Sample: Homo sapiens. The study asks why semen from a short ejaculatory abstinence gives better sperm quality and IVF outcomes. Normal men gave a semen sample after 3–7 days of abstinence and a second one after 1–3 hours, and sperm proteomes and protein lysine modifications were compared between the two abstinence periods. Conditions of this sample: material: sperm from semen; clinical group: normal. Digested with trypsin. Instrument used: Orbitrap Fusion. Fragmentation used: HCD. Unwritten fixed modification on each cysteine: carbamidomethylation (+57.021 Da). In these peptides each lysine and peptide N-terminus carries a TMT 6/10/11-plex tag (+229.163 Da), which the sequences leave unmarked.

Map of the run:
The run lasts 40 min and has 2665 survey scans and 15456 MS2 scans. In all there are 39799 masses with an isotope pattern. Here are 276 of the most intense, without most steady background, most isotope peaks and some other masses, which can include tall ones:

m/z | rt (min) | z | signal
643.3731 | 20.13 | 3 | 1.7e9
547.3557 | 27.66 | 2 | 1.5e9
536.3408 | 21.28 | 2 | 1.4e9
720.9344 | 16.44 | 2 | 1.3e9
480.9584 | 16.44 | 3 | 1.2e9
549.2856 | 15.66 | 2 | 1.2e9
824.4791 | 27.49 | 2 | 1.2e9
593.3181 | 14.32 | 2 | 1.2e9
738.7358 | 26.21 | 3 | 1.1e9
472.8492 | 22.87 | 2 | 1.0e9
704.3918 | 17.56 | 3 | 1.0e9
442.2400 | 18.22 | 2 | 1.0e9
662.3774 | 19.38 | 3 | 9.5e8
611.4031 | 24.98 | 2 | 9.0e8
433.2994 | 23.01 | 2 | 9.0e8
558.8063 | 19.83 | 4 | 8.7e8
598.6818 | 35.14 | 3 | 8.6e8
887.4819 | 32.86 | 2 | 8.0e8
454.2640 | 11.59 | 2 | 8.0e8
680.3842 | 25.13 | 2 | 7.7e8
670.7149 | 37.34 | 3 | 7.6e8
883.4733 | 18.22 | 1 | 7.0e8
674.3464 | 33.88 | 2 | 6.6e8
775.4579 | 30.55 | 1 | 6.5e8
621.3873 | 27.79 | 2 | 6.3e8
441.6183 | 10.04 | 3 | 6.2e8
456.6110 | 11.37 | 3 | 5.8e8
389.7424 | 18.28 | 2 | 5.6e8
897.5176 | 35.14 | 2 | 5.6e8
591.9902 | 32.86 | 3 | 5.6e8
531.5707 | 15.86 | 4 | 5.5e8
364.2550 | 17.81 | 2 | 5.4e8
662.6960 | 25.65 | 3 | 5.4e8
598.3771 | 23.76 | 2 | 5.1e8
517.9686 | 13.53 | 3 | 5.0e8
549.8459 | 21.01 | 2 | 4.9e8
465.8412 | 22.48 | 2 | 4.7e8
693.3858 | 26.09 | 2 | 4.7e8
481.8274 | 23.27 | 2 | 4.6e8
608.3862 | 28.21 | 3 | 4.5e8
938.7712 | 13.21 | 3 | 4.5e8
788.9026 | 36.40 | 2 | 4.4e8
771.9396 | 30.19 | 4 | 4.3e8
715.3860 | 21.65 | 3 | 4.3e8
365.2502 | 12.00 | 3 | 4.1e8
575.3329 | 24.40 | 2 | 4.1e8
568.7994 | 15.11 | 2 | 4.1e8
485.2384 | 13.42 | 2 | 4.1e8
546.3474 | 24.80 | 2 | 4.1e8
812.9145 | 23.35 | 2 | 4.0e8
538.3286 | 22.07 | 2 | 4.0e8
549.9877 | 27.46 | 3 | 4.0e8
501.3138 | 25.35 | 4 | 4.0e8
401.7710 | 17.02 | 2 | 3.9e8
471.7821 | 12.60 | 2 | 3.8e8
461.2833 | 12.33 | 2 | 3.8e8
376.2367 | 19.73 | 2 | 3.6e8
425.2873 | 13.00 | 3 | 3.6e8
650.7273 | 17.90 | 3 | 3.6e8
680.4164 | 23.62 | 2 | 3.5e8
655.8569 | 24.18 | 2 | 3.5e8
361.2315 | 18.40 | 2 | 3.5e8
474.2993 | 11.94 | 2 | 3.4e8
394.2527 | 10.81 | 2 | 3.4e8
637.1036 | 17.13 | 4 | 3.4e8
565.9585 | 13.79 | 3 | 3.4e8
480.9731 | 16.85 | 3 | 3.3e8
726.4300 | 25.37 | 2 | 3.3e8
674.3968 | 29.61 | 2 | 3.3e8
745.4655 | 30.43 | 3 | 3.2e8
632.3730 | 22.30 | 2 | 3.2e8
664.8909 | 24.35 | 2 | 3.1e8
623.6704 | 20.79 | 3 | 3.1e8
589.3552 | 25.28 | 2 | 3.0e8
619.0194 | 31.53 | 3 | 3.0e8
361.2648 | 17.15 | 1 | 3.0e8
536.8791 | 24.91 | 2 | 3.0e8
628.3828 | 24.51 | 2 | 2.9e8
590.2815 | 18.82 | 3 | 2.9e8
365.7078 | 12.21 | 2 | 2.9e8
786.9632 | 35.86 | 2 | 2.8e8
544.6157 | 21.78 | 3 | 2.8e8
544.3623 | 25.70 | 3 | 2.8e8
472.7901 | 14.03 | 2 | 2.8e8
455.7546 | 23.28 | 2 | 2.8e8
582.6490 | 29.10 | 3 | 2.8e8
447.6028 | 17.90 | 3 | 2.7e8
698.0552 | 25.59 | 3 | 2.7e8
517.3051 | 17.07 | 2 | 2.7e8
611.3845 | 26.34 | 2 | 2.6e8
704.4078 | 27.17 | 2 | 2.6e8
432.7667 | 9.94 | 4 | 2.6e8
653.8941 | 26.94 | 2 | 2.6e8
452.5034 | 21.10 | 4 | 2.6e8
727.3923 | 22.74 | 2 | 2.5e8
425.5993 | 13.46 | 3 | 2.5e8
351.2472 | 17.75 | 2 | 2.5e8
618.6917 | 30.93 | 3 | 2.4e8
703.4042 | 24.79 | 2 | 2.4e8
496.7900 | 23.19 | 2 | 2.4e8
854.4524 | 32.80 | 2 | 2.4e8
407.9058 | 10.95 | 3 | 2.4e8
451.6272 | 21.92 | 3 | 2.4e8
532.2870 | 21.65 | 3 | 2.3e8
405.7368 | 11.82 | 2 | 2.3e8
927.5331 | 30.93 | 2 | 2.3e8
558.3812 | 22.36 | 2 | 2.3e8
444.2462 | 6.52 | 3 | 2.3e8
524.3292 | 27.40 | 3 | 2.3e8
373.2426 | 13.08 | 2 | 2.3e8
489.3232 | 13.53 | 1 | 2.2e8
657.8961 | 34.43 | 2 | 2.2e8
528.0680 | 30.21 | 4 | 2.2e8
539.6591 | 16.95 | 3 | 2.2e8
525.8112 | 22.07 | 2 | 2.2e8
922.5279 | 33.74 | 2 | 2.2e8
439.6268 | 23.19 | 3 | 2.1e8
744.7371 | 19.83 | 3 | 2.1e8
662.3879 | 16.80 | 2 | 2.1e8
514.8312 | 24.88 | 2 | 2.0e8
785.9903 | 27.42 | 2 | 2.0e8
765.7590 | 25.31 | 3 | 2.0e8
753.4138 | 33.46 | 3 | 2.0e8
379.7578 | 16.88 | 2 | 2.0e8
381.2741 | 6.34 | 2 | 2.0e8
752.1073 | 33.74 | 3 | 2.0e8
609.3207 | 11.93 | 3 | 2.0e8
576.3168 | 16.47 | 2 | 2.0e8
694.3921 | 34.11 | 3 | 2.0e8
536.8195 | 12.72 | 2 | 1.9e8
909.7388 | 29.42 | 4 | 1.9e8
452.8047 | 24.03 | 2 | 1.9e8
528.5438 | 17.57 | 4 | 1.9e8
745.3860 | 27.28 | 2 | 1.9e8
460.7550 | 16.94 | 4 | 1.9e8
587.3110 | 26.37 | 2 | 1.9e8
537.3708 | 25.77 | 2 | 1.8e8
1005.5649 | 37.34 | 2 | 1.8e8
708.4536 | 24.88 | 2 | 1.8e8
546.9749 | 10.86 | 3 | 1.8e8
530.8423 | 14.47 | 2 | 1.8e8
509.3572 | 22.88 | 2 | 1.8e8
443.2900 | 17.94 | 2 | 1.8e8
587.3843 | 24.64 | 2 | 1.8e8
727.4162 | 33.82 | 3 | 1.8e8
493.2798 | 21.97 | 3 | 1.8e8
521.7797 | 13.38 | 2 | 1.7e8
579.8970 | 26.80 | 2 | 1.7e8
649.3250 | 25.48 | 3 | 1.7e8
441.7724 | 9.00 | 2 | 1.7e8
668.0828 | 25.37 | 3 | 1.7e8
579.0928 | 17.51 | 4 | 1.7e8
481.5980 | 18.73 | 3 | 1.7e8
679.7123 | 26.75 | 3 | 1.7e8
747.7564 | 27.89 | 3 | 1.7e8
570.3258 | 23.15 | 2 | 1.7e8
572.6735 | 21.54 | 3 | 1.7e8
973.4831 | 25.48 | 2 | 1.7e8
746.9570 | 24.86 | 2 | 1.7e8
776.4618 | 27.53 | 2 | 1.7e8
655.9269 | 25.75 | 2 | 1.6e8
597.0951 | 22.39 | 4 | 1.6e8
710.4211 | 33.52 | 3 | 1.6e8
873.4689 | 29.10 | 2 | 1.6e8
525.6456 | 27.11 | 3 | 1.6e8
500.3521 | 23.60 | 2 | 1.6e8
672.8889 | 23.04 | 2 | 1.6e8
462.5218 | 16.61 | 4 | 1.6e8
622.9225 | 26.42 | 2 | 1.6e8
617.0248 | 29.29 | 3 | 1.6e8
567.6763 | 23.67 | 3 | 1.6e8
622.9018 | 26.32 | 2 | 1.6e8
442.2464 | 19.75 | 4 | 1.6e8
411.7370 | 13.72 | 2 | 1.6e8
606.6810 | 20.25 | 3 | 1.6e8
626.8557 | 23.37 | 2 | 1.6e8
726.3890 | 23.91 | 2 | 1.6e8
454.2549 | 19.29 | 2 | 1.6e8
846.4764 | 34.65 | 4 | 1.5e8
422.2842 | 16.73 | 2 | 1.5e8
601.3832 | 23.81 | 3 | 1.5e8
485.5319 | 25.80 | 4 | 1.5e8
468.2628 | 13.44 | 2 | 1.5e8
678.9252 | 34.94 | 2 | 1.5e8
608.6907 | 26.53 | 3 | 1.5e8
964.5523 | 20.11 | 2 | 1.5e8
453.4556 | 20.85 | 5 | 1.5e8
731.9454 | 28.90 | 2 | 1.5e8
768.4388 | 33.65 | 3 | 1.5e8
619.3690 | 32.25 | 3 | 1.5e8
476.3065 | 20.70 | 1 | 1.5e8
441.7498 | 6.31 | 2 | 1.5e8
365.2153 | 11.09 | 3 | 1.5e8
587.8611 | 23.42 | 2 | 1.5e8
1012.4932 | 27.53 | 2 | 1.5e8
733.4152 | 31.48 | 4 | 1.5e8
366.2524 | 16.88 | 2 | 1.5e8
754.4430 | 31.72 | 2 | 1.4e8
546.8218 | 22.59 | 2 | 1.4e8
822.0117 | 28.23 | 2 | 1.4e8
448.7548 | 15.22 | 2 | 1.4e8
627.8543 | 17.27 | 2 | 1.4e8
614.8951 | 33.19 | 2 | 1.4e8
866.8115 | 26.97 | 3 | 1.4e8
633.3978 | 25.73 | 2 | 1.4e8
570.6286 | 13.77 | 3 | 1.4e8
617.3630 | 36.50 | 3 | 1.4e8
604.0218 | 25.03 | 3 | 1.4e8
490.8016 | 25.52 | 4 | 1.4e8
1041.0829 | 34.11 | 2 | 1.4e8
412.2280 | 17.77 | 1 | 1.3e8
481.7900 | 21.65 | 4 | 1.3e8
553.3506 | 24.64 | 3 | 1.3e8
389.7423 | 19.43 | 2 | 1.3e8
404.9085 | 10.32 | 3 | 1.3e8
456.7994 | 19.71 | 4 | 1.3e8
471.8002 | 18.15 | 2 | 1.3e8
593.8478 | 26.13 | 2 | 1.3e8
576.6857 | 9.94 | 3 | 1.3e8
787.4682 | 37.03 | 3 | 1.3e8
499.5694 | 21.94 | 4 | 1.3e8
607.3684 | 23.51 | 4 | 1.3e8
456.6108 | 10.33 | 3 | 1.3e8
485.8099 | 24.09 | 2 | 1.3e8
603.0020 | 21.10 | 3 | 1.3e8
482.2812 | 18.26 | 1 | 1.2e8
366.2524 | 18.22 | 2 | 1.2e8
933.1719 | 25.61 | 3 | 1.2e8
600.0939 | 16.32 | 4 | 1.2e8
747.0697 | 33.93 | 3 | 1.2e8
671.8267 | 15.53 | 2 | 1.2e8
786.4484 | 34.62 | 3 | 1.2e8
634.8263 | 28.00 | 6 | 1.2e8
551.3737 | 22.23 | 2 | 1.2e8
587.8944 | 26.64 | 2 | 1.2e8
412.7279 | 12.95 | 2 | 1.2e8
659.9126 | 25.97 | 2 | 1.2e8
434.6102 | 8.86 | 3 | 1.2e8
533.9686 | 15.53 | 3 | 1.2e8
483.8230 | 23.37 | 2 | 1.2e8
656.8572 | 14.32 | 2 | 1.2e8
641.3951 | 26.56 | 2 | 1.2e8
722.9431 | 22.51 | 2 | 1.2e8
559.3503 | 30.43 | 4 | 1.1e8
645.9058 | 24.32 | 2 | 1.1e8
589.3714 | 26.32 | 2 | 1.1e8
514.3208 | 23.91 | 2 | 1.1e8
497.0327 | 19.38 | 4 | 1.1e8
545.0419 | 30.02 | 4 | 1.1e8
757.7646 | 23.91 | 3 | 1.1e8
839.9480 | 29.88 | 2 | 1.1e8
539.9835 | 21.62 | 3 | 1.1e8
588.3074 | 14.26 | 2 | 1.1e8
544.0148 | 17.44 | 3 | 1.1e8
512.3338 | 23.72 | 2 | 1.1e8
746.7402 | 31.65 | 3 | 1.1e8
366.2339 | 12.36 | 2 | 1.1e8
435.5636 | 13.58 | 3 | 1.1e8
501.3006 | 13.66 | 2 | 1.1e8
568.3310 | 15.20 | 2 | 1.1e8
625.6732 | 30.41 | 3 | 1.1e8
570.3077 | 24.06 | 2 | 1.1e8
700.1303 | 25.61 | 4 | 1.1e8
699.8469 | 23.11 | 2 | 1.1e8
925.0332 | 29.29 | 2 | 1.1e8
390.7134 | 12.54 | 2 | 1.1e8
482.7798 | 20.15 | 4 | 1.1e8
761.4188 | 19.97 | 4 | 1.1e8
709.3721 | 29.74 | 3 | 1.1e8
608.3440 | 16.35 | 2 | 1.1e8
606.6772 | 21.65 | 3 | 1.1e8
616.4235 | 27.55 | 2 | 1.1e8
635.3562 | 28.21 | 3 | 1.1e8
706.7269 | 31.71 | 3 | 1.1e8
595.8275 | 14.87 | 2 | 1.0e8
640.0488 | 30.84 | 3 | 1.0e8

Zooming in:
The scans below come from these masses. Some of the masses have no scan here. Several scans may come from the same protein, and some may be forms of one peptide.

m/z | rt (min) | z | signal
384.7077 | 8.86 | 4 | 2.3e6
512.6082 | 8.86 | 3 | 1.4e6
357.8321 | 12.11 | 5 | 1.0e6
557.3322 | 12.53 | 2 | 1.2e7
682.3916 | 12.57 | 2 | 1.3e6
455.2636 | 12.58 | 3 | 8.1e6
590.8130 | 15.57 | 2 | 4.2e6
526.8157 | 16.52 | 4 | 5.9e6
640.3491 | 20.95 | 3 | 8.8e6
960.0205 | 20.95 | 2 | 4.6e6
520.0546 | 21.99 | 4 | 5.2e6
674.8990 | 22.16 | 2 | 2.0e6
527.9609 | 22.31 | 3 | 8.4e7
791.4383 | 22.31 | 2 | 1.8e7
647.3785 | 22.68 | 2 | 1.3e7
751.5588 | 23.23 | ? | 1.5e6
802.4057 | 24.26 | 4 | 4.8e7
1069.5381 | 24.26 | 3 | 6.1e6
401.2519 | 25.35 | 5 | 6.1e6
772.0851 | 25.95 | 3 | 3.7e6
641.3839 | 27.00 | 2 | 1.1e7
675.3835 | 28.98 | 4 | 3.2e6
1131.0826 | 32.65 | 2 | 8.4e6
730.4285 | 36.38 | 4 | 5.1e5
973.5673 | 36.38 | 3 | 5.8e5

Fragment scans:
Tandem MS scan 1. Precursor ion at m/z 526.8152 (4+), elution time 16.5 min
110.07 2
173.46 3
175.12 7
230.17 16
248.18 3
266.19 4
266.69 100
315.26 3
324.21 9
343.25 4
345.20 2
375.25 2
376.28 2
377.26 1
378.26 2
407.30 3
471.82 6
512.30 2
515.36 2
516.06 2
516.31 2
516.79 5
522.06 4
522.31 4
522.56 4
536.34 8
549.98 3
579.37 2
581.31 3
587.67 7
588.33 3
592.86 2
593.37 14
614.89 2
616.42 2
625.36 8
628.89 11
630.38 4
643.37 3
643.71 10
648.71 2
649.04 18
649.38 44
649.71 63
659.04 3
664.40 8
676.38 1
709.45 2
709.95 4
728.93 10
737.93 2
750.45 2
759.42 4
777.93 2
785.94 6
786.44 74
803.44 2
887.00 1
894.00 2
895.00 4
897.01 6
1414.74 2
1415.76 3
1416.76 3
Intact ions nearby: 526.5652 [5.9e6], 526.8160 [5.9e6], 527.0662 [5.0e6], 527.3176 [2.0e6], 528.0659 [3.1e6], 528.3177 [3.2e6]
Possible sequences:
* IIKEENAAEDKR with an M+1 precursor: 99%
Source protein: Meiosis-specific nuclear structural protein 1 (MNS1, Q8NEH6)
Peak labels: 175.12 y1; 230.17 cleaved tag; 266.69 y2^2+; 315.26 a1; 324.21 y3^2+; 343.25 b1; 407.30 b3^2+; 471.82 b4^2+; 515.36 y2-NH3; 516.79 y7^2+; 522.06 precursor-H2O^4+; 522.31 precursor-NH3^4+; 522.56 precursor-NH3^4+ iso1; 536.34 b5^2+; 549.98 y10^3+; 581.31 y8^2+; 587.67 y11^3+; 593.37 b6^2+; 628.89 b7^2+; 630.38 y3-NH3; 643.71 b11^3+; 664.40 b8^2+; 728.93 b9^2+; 759.42 y4-NH3; 777.93 b10-NH3^2+; 786.44 b10^2+

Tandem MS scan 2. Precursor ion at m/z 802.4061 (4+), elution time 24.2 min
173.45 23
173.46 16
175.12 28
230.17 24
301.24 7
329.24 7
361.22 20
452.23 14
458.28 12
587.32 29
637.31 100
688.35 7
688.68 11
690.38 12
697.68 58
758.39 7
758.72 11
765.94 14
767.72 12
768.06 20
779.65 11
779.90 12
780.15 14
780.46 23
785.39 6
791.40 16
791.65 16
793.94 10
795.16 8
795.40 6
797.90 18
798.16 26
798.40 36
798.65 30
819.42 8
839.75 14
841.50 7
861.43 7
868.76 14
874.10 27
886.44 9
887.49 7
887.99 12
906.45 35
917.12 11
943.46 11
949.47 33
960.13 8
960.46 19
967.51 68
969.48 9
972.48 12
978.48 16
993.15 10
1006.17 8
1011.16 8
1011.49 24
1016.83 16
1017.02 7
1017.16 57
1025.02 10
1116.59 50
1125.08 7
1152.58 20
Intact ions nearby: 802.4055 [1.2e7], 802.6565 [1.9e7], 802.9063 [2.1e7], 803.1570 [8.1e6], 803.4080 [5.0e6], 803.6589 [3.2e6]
Possible sequences:
* VEECRGPTDCGWGKPISESLESVR: 99%
Source protein: Sperm acrosome membrane-associated protein 1 (SPACA1, Q9HBV2)
Peak labels: 175.12 y1; 230.17 cleaved tag; 301.24 a1; 329.24 b1; 361.22 y3; 452.23 b5^2+; 458.28 b2; 587.32 b3; 637.31 b9^2+; 690.38 y6; 697.68 b14^3+; 765.94 y12^2+; 767.72 b16^3+; 768.06 b16^3+ iso1; 797.90 precursor-H2O^4+; 798.16 precursor-NH3^4+; 798.40 precursor-NH3^4+ iso1; 798.65 precursor-NH3^4+ iso2; 819.42 y7; 839.75 b18^3+; 868.76 b19^3+; 874.10 y21^3+; 887.49 y14^2+; 887.99 y14^2+ iso1; 906.45 y8; 917.12 y22^3+; 943.46 b6-NH3; 949.47 b21^3+; 960.13 y23^3+; 960.46 y23^3+ iso1; 967.51 y15^2+; 978.48 b22^3+; 1025.02 y16^2+; 1116.59 y10; 1152.58 y19^2+

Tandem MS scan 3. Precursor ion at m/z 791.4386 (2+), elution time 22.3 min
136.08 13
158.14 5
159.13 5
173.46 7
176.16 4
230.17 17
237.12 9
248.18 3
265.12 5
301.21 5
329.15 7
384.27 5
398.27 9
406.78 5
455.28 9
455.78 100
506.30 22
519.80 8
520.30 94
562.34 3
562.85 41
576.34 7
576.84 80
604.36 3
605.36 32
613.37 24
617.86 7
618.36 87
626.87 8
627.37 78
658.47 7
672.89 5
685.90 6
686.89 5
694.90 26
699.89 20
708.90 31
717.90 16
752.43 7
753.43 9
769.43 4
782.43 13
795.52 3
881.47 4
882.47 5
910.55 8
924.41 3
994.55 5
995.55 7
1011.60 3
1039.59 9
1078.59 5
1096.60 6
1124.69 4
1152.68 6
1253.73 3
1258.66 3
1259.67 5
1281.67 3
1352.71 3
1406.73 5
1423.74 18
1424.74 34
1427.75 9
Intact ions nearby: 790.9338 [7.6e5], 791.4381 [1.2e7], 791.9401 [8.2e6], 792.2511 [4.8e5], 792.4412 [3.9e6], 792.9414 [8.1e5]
Possible sequences:
* AKHDELTYF: 99%
Source protein: Cystatin-B (CSTB, P04080)
Peak labels: 136.08 imm Y; 230.17 cleaved tag; 237.12 internal TY-CO; 265.12 internal TY; 301.21 b1; 329.15 y2; 455.78 b4^2+; 520.30 b5^2+; 576.84 b6^2+; 618.36 b7-H2O^2+; 627.37 b7^2+; 658.47 b2; 699.89 b8-H2O^2+; 708.90 b8^2+; 782.43 precursor-H2O^2+; 795.52 b3; 910.55 b4; 924.41 y7; 1011.60 a5; 1039.59 b5; 1124.69 a6; 1152.68 b6; 1253.73 b7; 1281.67 y8

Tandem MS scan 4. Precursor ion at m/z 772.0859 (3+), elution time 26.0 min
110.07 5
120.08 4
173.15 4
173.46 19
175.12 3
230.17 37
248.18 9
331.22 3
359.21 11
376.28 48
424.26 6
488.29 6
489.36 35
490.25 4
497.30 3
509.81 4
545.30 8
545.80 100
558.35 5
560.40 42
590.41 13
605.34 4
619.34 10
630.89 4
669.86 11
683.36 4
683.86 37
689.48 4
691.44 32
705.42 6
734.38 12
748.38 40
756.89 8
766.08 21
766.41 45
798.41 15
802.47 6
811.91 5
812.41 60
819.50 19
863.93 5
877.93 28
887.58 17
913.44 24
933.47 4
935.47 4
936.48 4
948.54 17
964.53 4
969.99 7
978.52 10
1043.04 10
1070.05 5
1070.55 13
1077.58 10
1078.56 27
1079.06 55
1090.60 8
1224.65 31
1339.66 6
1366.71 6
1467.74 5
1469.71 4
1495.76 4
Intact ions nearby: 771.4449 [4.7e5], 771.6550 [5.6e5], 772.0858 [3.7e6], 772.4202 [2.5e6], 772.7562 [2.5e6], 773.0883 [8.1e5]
Possible sequences:
* EMKQDFEEQMALK: 99%
Source protein: Meiosis-specific nuclear structural protein 1 (MNS1, Q8NEH6)
Peak labels: 120.08 imm F; 230.17 cleaved tag; 331.22 a1; 359.21 b1; 376.28 y1; 424.26 b3^2+; 488.29 b4^2+; 489.36 y2; 490.25 b2; 545.80 b5^2+; 560.40 y3; 619.34 b6^2+; 683.86 b7^2+; 691.44 y4; 748.38 b8^2+; 766.08 precursor-H2O^3+; 766.41 precursor-NH3^3+; 802.47 y5-NH3; 812.41 b9^2+; 819.50 y5; 877.93 b10^2+; 913.44 b11^2+; 948.54 y6; 969.99 b12^2+; 978.52 y12^2+; 1077.58 y7; 1090.60 b5; 1224.65 y8; 1366.71 b7; 1467.74 y10; 1495.76 b8

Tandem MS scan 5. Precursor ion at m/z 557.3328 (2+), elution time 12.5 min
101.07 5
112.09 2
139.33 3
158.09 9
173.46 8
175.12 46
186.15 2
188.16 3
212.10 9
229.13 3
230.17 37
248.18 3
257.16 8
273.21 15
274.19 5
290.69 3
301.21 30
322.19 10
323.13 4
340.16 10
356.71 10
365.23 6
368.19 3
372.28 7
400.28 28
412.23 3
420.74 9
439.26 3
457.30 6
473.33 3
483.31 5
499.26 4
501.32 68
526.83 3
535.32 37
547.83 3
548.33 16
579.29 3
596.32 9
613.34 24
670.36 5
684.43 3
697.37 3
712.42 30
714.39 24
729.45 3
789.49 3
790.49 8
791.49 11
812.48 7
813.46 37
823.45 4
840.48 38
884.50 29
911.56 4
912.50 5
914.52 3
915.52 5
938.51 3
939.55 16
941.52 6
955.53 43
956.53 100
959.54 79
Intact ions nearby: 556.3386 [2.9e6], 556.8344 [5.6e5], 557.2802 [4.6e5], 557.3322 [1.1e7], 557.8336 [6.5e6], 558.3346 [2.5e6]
Possible sequences:
* AVTPNQVR: 99%
Source protein: [F-actin]-monooxygenase MICAL1 (MICAL1, Q8TDZ2)
Peak labels: 101.07 imm Q; 112.09 imm R-NH3; 158.09 y1-NH3; 175.12 y1; 212.10 internal PN; 230.17 cleaved tag; 257.16 y2-NH3; 273.21 a1; 274.19 y2; 301.21 b1; 340.16 internal PNQ; 372.28 a2; 400.28 b2; 473.33 a3; 483.31 b3-H2O; 499.26 y4-NH3; 501.32 b3; 548.33 precursor-H2O^2+; 596.32 y5-NH3; 613.34 y5; 684.43 a5; 697.37 y6-NH3; 712.42 b5; 714.39 y6; 812.48 a6; 813.46 y7; 823.45 b6-NH3; 840.48 b6; 939.55 b7

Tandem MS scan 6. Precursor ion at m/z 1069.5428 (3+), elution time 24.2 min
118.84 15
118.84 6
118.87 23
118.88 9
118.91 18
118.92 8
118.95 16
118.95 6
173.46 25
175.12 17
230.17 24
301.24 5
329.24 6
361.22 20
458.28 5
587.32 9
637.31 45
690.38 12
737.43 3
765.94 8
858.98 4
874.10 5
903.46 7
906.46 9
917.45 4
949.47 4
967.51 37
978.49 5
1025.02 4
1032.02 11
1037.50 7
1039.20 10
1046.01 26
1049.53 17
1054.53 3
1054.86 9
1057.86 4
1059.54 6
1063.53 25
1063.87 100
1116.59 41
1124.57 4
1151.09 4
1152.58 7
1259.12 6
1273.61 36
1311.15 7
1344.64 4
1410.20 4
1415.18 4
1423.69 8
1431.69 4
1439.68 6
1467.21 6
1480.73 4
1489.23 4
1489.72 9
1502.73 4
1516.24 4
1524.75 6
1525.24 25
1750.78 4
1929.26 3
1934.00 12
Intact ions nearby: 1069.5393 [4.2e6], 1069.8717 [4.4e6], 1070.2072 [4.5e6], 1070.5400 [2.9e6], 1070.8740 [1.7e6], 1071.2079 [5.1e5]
Same neutral mass as scan 2, at another charge and at about the same time. Recurring here: scan 2's y6, y8, y10, y12^2+, y15^2+, y16^2+, y19^2+ and y21^3+.
Possible sequences:
* VEECRGPTDCGWGKPISESLESVR: 99%
Source protein: Sperm acrosome membrane-associated protein 1 (SPACA1, Q9HBV2)
Peak labels: 175.12 y1; 230.17 cleaved tag; 301.24 a1; 329.24 b1; 361.22 y3; 458.28 b2; 587.32 b3; 637.31 b9^2+; 690.38 y6; 737.43 y11^2+; 765.94 y12^2+; 858.98 y13^2+; 874.10 y21^3+; 903.46 b5; 906.46 y8; 967.51 y15^2+; 1025.02 y16^2+; 1037.50 b14-NH3^2+; 1046.01 b14^2+; 1063.53 precursor-H2O^3+; 1063.87 precursor-NH3^3+; 1116.59 y10; 1151.09 b16^2+; 1152.58 y19^2+; 1259.12 b18^2+; 1273.61 b9; 1415.18 b21-NH3^2+; 1423.69 b21^2+; 1439.68 y23^2+; 1467.21 b22^2+; 1934.00 y15

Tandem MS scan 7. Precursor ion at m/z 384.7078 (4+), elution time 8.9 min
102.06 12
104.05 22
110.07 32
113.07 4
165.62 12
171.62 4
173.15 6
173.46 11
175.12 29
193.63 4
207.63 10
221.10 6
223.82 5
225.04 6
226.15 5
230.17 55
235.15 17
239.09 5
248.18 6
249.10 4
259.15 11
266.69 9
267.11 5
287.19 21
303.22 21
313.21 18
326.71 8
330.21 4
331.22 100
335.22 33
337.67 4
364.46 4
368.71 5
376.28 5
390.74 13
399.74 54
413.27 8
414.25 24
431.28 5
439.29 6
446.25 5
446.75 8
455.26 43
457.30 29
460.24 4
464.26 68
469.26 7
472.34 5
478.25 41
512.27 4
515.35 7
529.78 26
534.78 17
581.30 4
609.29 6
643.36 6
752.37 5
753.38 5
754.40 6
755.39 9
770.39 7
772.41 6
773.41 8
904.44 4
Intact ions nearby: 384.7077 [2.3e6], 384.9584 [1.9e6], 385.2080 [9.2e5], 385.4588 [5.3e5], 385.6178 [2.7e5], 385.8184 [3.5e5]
Possible sequences:
* TM[+15.9949]MEEHKR: 99%
Source protein: Meiosis-specific nuclear structural protein 1 (MNS1, Q8NEH6)
Peak labels: 102.06 imm E; 104.05 imm M; 110.07 imm H; 175.12 y1; 223.82 y3^3+; 230.17 cleaved tag; 249.10 internal EH-H2O; 266.69 y2^2+; 267.11 internal EH; 303.22 a1; 326.71 y3-NH3^2+; 331.22 b1; 335.22 y3^2+; 368.71 precursor-CH4SO^4+; 390.74 y4-H2O^2+; 399.74 y4^2+; 414.25 b2-CH4SO; 455.26 y5-H2O^2+; 460.24 b2-H2O; 464.26 y5^2+; 478.25 b2; 515.35 y2-NH3; 529.78 y6^2+; 581.30 a3; 609.29 b3

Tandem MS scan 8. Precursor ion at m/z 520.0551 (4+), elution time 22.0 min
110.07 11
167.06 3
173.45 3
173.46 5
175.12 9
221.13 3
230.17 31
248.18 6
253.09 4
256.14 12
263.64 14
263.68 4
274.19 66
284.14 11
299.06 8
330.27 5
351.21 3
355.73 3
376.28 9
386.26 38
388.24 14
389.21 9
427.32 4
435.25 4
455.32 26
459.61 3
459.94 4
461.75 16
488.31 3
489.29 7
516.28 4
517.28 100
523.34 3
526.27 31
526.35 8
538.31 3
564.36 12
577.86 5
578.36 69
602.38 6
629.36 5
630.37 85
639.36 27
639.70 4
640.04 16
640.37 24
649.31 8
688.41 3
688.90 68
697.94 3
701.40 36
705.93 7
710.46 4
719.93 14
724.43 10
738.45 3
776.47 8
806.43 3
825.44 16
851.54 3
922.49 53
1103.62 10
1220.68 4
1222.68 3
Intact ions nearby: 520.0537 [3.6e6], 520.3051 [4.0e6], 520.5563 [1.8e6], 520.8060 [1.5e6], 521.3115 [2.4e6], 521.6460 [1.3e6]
Possible sequences: not identified

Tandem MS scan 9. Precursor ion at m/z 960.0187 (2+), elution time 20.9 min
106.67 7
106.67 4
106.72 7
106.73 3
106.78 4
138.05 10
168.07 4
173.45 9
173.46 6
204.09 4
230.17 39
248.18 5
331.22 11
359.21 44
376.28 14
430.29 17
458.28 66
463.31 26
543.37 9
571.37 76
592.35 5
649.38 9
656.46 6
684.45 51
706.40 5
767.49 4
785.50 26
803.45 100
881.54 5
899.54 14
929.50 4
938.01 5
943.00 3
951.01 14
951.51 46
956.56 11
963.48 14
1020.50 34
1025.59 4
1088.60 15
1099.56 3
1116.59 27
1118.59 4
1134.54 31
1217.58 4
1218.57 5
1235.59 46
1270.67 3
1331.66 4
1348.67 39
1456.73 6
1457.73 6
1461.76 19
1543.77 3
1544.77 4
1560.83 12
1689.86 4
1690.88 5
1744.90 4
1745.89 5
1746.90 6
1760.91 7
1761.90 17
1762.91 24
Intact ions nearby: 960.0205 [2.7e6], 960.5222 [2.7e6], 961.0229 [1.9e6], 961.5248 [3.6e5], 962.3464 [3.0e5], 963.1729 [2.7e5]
Possible sequences:
* EVILTNGCPGGESK: 99%
Source protein: Sperm acrosome membrane-associated protein 1 (SPACA1, Q9HBV2)
Peak labels: 230.17 cleaved tag; 331.22 a1; 359.21 b1; 376.28 y1; 430.29 a2; 458.28 b2; 463.31 y2; 543.37 a3; 571.37 b3; 592.35 y3; 649.38 y4; 656.46 a4; 684.45 b4; 706.40 y5; 767.49 b5-H2O; 785.50 b5; 803.45 y6; 881.54 b6-H2O; 899.54 b6; 951.01 precursor-H2O^2+; 951.51 precursor-NH3^2+; 956.56 b7; 963.48 y7; 1020.50 y8; 1088.60 a8; 1099.56 b8-NH3; 1116.59 b8; 1134.54 y9; 1217.58 y10-H2O; 1218.57 y10-NH3; 1235.59 y10; 1270.67 b10; 1348.67 y11; 1456.73 b12; 1457.73 b12 iso1; 1461.76 y12; 1543.77 b13; 1544.77 b13 iso1; 1560.83 y13

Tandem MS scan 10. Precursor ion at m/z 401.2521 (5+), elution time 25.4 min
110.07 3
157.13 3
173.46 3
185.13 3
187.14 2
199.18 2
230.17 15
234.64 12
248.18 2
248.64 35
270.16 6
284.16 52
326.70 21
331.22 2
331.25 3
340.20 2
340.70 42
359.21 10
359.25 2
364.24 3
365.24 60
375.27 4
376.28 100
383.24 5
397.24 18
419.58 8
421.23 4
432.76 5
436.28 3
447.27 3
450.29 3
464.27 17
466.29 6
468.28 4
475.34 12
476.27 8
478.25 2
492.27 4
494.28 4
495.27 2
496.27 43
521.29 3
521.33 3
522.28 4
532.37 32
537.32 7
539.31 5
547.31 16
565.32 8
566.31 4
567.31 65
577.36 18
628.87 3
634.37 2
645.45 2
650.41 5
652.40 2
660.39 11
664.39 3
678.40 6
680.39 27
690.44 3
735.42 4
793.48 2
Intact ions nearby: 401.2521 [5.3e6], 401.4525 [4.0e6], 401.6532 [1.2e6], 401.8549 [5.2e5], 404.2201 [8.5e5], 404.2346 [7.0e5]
Possible sequences: unidentified

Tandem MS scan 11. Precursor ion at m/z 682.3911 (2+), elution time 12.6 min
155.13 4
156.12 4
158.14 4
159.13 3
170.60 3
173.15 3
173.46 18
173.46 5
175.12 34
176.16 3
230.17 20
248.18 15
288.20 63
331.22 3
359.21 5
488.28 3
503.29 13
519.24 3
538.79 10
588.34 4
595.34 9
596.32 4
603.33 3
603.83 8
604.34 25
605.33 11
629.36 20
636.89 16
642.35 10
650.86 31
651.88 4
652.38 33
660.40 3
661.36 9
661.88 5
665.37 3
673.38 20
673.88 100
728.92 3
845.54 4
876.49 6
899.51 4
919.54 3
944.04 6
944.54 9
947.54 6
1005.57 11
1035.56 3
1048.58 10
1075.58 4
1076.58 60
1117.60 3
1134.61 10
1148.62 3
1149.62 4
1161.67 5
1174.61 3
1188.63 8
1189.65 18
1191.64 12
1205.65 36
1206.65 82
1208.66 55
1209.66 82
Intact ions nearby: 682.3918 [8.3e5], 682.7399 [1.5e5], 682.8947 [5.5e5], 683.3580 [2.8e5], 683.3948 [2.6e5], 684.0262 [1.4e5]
Possible sequences:
* ECKAELR: 99%
Source protein: Platelet-activating factor acetylhydrolase IB subunit beta (PAFAH1B1, P43034)
Peak labels: 175.12 y1; 230.17 cleaved tag; 288.20 y2; 331.22 a1; 359.21 b1; 488.28 y4; 503.29 y6^2+; 519.24 b2; 538.79 b5^2+; 595.34 b6^2+; 673.38 precursor-H2O^2+; 673.88 precursor-NH3^2+; 845.54 y5; 876.49 b3; 919.54 a4; 947.54 b4; 1005.57 y6; 1048.58 a5; 1076.58 b5

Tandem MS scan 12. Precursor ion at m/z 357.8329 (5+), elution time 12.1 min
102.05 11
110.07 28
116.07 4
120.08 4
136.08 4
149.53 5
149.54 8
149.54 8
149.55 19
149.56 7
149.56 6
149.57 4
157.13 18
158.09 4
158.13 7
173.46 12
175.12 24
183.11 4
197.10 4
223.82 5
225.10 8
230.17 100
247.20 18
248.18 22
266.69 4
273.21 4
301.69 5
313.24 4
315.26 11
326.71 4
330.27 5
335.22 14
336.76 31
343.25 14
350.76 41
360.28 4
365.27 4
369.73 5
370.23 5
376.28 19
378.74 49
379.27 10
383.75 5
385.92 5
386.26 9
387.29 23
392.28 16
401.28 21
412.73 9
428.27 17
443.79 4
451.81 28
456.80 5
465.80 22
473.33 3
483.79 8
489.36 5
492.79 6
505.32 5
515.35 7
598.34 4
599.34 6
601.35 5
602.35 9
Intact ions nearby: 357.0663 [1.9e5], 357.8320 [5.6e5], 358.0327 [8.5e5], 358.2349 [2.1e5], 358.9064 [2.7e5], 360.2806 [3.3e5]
Possible sequences:
* LKTEVSHKR: 99%
Source protein: Cilia- and flagella-associated protein 221 (CFAP221, Q4G0U5)
Peak labels: 102.05 imm E; 110.07 imm H; 158.09 y1-NH3; 175.12 y1; 223.82 y3^3+; 230.17 cleaved tag; 266.69 y2^2+; 315.26 a1; 326.71 y3-NH3^2+; 335.22 y3^2+; 343.25 b1; 350.76 b2^2+; 369.73 y4-H2O^2+; 370.23 y4-NH3^2+; 378.74 y4^2+; 392.28 b3-H2O^2+; 401.28 b3^2+; 428.27 y5^2+; 456.80 b4-H2O^2+; 465.80 b4^2+; 483.79 y6-H2O^2+; 492.79 y6^2+; 515.35 y2-NH3

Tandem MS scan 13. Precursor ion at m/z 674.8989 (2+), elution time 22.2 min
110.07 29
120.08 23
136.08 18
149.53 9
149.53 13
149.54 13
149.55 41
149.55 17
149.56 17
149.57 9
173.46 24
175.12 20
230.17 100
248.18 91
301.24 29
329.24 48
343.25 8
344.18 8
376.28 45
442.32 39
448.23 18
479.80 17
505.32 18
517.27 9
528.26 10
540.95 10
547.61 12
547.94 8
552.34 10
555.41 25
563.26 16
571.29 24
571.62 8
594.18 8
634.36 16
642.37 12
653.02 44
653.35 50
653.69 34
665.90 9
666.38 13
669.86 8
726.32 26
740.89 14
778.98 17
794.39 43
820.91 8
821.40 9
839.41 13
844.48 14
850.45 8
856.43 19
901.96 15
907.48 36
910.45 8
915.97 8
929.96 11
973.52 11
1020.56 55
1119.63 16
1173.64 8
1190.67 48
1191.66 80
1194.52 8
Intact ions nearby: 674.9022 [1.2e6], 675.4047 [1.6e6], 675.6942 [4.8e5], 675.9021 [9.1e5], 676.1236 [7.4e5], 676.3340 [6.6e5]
Possible sequences:
* VLICEEK: 99%
Source protein: WD repeat-containing protein 48 (WDR48, Q8TAF3)
Peak labels: 230.17 cleaved tag; 301.24 a1; 329.24 b1; 376.28 y1; 442.32 b2; 505.32 y2; 555.41 b3; 634.36 y3; 665.90 precursor-H2O^2+; 666.38 precursor-NH3^2+; 794.39 y4; 844.48 b5; 907.48 y5; 973.52 b6; 1020.56 y6

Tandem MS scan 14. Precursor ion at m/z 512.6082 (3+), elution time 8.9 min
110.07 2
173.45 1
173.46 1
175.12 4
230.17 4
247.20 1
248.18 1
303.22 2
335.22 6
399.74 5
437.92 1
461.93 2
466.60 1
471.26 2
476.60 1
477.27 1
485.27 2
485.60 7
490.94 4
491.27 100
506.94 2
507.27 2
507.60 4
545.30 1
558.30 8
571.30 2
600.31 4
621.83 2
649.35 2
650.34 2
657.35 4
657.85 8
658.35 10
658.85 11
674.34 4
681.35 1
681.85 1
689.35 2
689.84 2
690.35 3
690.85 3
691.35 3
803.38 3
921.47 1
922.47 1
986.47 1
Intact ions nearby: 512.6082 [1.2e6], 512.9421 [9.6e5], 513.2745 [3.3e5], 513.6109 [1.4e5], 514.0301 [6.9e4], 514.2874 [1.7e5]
Possible sequences:
* TM[+15.9949]MEEHKR: 45%
* TMM[+15.9949]EEHKR: 40%
Localization is not certain.
Source protein: Meiosis-specific nuclear structural protein 1 (MNS1, Q8NEH6)
Peak labels for the leading candidate: 110.07 imm H; 175.12 y1; 230.17 cleaved tag; 303.22 a1; 335.22 y3^2+; 399.74 y4^2+; 491.27 precursor-CH4SO^3+; 506.94 precursor-NH3^3+; 507.27 precursor-NH3^3+ iso1; 507.60 precursor-NH3^3+ iso2; 545.30 b3-CH4SO; 674.34 b4-CH4SO; 681.35 b7^2+; 681.85 b7^2+ iso1; 803.38 b5-CH4SO

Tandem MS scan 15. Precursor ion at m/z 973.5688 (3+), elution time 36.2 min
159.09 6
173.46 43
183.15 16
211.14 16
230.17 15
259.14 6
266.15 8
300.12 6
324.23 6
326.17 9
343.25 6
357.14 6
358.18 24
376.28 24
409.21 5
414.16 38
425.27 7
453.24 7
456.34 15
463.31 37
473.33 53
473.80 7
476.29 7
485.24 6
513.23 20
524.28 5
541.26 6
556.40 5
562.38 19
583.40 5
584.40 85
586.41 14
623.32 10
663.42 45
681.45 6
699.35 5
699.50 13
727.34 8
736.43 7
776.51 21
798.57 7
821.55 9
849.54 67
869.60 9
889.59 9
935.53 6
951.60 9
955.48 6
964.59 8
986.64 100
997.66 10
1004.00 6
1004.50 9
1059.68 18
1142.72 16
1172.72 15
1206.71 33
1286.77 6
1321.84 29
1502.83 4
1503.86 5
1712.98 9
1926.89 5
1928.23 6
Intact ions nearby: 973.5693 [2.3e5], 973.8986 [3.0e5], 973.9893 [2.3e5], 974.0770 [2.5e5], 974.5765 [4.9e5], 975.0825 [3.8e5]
Possible sequences:
* LLQPPAPIM[+15.9949]PLDTNWPLLTVSK: 99%
Source protein: Coatomer subunit alpha (COPA, P53621)
Peak labels: 159.09 imm W; 183.15 internal PI-CO; 211.14 internal PI; 230.17 cleaved tag; 266.15 internal PPA; 324.23 internal PLL; 326.17 internal PLD; 343.25 b1; 358.18 internal PIM[+15.9949]; 376.28 y1; 425.27 internal PLLT; 456.34 b2; 463.31 y2; 476.29 internal PPAPI; 541.26 internal PLDTN; 556.40 a3; 562.38 y3; 584.40 b3; 623.32 internal PPAPIM[+15.9949]; 663.42 y4; 681.45 b4; 727.34 internal PLDTNW; 776.51 y5; 821.55 a6; 849.54 b6; 889.59 y6; 986.64 y7; 1059.68 b8; 1142.72 b9-CH4SO; 1172.72 y8; 1206.71 b9; 1286.77 y9; 1502.83 y11; 1712.98 y13

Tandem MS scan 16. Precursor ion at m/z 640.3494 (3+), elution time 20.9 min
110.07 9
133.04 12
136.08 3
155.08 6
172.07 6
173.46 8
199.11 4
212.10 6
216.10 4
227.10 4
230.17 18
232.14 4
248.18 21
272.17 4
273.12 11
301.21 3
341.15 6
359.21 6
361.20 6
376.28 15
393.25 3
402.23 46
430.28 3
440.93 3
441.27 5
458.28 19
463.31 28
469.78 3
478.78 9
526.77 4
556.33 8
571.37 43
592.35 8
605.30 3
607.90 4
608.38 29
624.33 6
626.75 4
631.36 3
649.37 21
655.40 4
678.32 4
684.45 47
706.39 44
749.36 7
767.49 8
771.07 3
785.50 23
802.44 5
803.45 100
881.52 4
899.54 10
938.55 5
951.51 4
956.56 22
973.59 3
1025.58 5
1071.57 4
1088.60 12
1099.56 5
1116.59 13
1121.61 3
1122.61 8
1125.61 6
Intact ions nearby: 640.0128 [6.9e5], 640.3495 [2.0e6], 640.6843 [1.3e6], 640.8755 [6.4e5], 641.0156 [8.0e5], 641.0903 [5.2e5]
The same neutral mass as scan 9, in a different charge state and at about the same time. Shared peaks include that scan's b7, b8, y1, y2, y3, y4, y5 and y6.
Possible sequences:
* EVILTNGCPGGESK: 99%
Source protein: Sperm acrosome membrane-associated protein 1 (SPACA1, Q9HBV2)
Peak labels: 133.04 imm C(cam); 155.08 internal PG; 172.07 internal NG; 212.10 internal PGG; 216.10 internal TN; 230.17 cleaved tag; 273.12 internal TNG; 341.15 internal PGGE; 359.21 b1; 376.28 y1; 402.23 y6^2+; 430.28 a2; 458.28 b2; 463.31 y2; 571.37 b3; 592.35 y3; 631.36 y4-H2O; 649.37 y4; 684.45 b4; 706.39 y5; 767.49 b5-H2O; 785.50 b5; 803.45 y6; 899.54 b6; 938.55 b7-H2O; 956.56 b7; 1088.60 a8; 1099.56 b8-NH3; 1116.59 b8

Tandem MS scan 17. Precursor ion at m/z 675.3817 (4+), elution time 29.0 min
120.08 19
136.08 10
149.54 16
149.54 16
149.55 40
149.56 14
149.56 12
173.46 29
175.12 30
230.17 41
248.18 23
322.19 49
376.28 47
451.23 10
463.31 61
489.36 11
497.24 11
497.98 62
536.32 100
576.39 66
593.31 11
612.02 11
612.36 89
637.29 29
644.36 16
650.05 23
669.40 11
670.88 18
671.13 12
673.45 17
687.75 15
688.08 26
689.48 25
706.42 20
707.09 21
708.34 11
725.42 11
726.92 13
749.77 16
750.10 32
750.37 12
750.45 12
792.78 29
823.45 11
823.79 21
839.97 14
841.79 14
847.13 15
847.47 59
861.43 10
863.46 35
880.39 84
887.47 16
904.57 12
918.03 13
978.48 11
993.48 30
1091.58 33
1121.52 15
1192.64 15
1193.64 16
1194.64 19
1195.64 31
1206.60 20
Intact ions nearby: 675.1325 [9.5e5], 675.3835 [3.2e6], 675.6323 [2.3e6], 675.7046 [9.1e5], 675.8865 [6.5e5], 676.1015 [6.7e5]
Possible sequences:
* GVFKKEDDIDLLGEEFR with an M+1 precursor: 99%
Source protein: Meiosis-specific nuclear structural protein 1 (MNS1, Q8NEH6)
Peak labels: 120.08 imm F; 175.12 y1; 230.17 cleaved tag; 322.19 y2; 451.23 y3; 497.98 b7^3+; 536.32 b8^3+; 612.36 b10^3+; 637.29 y5; 650.05 b11^3+; 670.88 precursor-NH3^4+; 671.13 precursor-NH3^4+ iso1; 687.75 b12^3+; 688.08 b12^3+ iso1; 749.77 b14^3+; 750.10 b14^3+ iso1; 792.78 b15^3+; 863.46 y7; 918.03 b10^2+; 978.48 y8; 1091.58 y9; 1206.60 y10

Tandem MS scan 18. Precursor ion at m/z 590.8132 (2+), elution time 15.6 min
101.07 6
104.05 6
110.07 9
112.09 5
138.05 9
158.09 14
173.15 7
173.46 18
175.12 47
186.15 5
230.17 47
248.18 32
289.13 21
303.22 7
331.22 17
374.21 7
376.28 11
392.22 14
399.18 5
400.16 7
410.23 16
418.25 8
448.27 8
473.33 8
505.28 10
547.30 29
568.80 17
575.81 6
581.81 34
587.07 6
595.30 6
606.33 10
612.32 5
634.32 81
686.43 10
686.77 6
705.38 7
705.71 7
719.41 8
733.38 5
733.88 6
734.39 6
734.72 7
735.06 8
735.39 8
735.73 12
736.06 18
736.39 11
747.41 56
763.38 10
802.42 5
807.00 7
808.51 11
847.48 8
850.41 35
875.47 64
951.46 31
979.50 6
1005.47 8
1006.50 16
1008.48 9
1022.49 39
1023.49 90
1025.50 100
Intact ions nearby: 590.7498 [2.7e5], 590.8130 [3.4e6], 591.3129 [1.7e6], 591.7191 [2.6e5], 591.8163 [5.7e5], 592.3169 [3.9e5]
Possible sequences:
* TSSELQMR: 99%
Source protein: Sperm acrosome membrane-associated protein 1 (SPACA1, Q9HBV2)
Peak labels: 101.07 imm Q; 104.05 imm M; 112.09 imm R-NH3; 158.09 y1-NH3; 175.12 y1; 230.17 cleaved tag; 289.13 y2-NH3; 303.22 a1; 331.22 b1; 418.25 b2; 505.28 b3; 547.30 y4; 581.81 precursor-H2O^2+; 606.33 a4; 634.32 b4; 719.41 a5; 747.41 b5; 763.38 y6; 850.41 y7; 875.47 b6; 1006.50 b7

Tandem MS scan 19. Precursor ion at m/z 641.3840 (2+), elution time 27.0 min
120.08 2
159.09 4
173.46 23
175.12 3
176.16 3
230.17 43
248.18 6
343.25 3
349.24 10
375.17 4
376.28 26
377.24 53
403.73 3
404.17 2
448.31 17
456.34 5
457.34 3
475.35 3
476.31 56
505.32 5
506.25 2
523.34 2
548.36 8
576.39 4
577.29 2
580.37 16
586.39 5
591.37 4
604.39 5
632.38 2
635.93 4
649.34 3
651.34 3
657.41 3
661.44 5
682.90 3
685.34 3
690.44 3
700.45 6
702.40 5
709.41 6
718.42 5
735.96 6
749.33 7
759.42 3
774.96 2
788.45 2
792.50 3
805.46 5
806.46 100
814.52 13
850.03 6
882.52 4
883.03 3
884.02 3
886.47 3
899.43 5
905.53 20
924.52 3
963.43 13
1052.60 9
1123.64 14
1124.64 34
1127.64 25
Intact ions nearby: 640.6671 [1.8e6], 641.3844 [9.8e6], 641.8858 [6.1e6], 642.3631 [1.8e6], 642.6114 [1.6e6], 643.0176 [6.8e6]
Possible sequences:
* FVPEGFK: 99%
Source protein: [F-actin]-monooxygenase MICAL1 (MICAL1, Q8TDZ2)
Peak labels: 120.08 imm F; 230.17 cleaved tag; 349.24 a1; 376.28 y1; 377.24 b1; 403.73 y5^2+; 448.31 a2; 476.31 b2; 523.34 y2; 580.37 y3; 632.38 precursor-H2O^2+; 702.40 b4; 709.41 y4; 759.42 b5; 788.45 y5-H2O; 806.46 y5; 905.53 y6

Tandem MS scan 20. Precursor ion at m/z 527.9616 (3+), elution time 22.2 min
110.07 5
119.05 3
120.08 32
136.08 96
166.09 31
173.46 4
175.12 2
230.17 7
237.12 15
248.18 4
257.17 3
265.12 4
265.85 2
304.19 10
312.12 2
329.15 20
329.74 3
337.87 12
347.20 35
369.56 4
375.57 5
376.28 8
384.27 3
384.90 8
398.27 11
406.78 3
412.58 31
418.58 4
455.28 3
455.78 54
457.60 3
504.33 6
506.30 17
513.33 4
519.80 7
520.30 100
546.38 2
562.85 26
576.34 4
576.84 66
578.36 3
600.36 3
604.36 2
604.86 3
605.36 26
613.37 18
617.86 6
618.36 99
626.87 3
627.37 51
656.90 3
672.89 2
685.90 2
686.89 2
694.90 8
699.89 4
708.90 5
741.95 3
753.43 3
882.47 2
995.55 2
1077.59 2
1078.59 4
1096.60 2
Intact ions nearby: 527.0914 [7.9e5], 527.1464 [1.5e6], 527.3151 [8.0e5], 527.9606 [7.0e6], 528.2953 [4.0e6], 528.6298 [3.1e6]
The same neutral mass as scan 3, at another charge and at about the same time. Shared peaks include that scan's b4^2+, b5^2+, b6^2+, b7^2+, b8^2+ and y2.
Possible sequences:
* AKHDELTYF: 99%
Source protein: Cystatin-B (CSTB, P04080)
Peak labels: 110.07 imm H; 120.08 imm F; 136.08 imm Y; 166.09 y1; 230.17 cleaved tag; 237.12 internal TY-CO; 265.12 internal TY; 329.15 y2; 329.74 b2^2+; 398.27 b3^2+; 455.78 b4^2+; 520.30 b5^2+; 576.84 b6^2+; 618.36 b7-H2O^2+; 627.37 b7^2+; 699.89 b8-H2O^2+; 708.90 b8^2+

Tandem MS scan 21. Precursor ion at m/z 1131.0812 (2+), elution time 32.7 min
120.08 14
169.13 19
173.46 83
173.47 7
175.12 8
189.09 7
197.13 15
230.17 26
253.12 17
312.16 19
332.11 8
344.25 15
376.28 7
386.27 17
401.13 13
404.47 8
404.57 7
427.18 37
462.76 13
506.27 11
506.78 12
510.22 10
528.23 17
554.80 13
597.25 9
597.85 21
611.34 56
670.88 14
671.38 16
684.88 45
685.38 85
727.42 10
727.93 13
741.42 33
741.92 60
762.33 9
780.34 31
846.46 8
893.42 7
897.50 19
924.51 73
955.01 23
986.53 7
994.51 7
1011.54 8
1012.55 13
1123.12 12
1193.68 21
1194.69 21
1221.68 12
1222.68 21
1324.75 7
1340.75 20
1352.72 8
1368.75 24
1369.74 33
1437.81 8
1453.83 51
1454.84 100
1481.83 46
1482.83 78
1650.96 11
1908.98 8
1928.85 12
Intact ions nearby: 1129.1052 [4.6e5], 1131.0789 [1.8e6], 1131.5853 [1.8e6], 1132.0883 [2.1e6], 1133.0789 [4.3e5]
Possible sequences: unidentified

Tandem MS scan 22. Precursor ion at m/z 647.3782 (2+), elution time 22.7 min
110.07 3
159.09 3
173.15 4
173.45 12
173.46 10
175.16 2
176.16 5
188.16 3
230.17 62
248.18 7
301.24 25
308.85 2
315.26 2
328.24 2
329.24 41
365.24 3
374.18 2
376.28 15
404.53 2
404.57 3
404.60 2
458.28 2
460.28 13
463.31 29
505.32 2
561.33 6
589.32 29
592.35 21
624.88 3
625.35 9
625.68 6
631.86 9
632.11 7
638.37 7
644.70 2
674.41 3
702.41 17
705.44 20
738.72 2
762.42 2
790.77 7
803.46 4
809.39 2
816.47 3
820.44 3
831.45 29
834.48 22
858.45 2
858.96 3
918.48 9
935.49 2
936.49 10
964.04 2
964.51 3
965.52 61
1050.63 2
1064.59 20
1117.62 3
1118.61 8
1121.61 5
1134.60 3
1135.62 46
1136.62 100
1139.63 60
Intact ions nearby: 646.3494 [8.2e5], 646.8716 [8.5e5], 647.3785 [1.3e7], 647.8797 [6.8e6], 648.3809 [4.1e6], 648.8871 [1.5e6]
Possible sequences:
* VMELESK: 99%
Source protein: Platelet-activating factor acetylhydrolase IB subunit beta (PAFAH1B1, P43034)
Peak labels: 230.17 cleaved tag; 301.24 a1; 329.24 b1; 374.18 internal MEL; 376.28 y1; 460.28 b2; 463.31 y2; 561.33 a3; 589.32 b3; 592.35 y3; 638.37 precursor-H2O^2+; 674.41 a4; 702.41 b4; 705.44 y4; 803.46 a5; 816.47 y5-H2O; 831.45 b5; 834.48 y5; 918.48 b6; 965.52 y6

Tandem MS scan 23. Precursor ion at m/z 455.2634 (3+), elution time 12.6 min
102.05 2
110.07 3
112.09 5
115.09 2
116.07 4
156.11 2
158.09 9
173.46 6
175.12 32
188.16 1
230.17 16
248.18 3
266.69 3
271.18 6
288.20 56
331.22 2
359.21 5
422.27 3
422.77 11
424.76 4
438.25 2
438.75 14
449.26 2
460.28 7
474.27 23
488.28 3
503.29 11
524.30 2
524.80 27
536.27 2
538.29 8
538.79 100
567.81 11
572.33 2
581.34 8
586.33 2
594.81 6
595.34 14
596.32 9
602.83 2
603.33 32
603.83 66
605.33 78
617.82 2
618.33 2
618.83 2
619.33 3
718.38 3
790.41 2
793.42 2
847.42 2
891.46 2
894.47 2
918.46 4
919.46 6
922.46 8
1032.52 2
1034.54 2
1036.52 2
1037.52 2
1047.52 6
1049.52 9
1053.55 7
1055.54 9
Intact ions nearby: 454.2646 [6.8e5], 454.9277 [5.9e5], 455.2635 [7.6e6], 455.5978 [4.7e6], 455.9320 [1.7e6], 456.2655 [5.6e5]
Same neutral mass as scan 11, at another charge and at about the same time. The peaks in common include scan 11's b1, b5^2+, b6^2+, y1, y2, y4 and y6^2+.
Possible sequences:
* ECKAELR: 95%
Source protein: Platelet-activating factor acetylhydrolase IB subunit beta (PAFAH1B1, P43034)
Peak labels: 102.05 imm E; 112.09 imm R-NH3; 158.09 y1-NH3; 175.12 y1; 230.17 cleaved tag; 271.18 y2-NH3; 288.20 y2; 331.22 a1; 359.21 b1; 438.75 b3^2+; 449.26 precursor-H2O^3+; 474.27 b4^2+; 488.28 y4; 503.29 y6^2+; 538.79 b5^2+; 586.33 b6-H2O^2+; 595.34 b6^2+; 718.38 internal CKAE

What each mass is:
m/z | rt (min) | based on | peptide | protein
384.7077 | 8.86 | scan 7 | TM[+15.9949]MEEHKR | MNS1
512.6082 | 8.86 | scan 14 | TM[+15.9949]MEEHKR (site uncertain) | MNS1
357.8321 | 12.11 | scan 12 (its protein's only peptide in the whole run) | LKTEVSHKR | CFAP221 (rests on one peptide)
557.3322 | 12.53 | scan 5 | AVTPNQVR | MICAL1
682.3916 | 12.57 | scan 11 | ECKAELR | PAFAH1B1
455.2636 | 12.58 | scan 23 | ECKAELR | PAFAH1B1
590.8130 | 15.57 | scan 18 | TSSELQMR | SPACA1
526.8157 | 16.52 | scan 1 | IIKEENAAEDKR with an M+1 precursor | MNS1
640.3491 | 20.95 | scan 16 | EVILTNGCPGGESK | SPACA1
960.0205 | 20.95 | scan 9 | EVILTNGCPGGESK | SPACA1
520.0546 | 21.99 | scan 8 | not assigned | -
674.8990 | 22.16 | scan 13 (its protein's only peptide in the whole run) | VLICEEK | WDR48 (rests on one peptide)
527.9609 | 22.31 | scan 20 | AKHDELTYF | CSTB
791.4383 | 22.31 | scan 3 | AKHDELTYF | CSTB
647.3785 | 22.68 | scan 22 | VMELESK | PAFAH1B1
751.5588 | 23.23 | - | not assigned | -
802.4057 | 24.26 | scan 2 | VEECRGPTDCGWGKPISESLESVR | SPACA1
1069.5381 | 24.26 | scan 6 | VEECRGPTDCGWGKPISESLESVR | SPACA1
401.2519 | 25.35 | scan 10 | not assigned | -
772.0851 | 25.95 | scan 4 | EMKQDFEEQMALK | MNS1
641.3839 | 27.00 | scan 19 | FVPEGFK | MICAL1
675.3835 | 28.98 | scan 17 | GVFKKEDDIDLLGEEFR with an M+1 precursor | MNS1
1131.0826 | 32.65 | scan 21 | not assigned | -
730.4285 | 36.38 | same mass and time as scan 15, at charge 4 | LLQPPAPIM[+15.9949]PLDTNWPLLTVSK | COPA
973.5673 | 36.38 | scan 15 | LLQPPAPIM[+15.9949]PLDTNWPLLTVSK | COPA

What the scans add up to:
- Scans 1, 4, 7, 14 and 17: 4 peptides of Meiosis-specific nuclear structural protein 1 (MNS1, Q8NEH6). These scans cover residues 161-180, 349-361 and 466-482 of its 495 residues.
- Scans 2, 6, 9, 16 and 18: 3 peptides of Sperm acrosome membrane-associated protein 1 (SPACA1, Q9HBV2). These scans cover residues 94-107, 112-135 and 201-208 of its 294 residues.
- Scans 5 and 19: 2 peptides of [F-actin]-monooxygenase MICAL1 (MICAL1, Q8TDZ2). These scans cover residues 222-228 and 473-480 of its 1067 residues.
- Scans 11, 22 and 23: 2 peptides of Platelet-activating factor acetylhydrolase IB subunit beta (PAFAH1B1, P43034). These scans cover residues 65-71 and 267-273 of its 410 residues.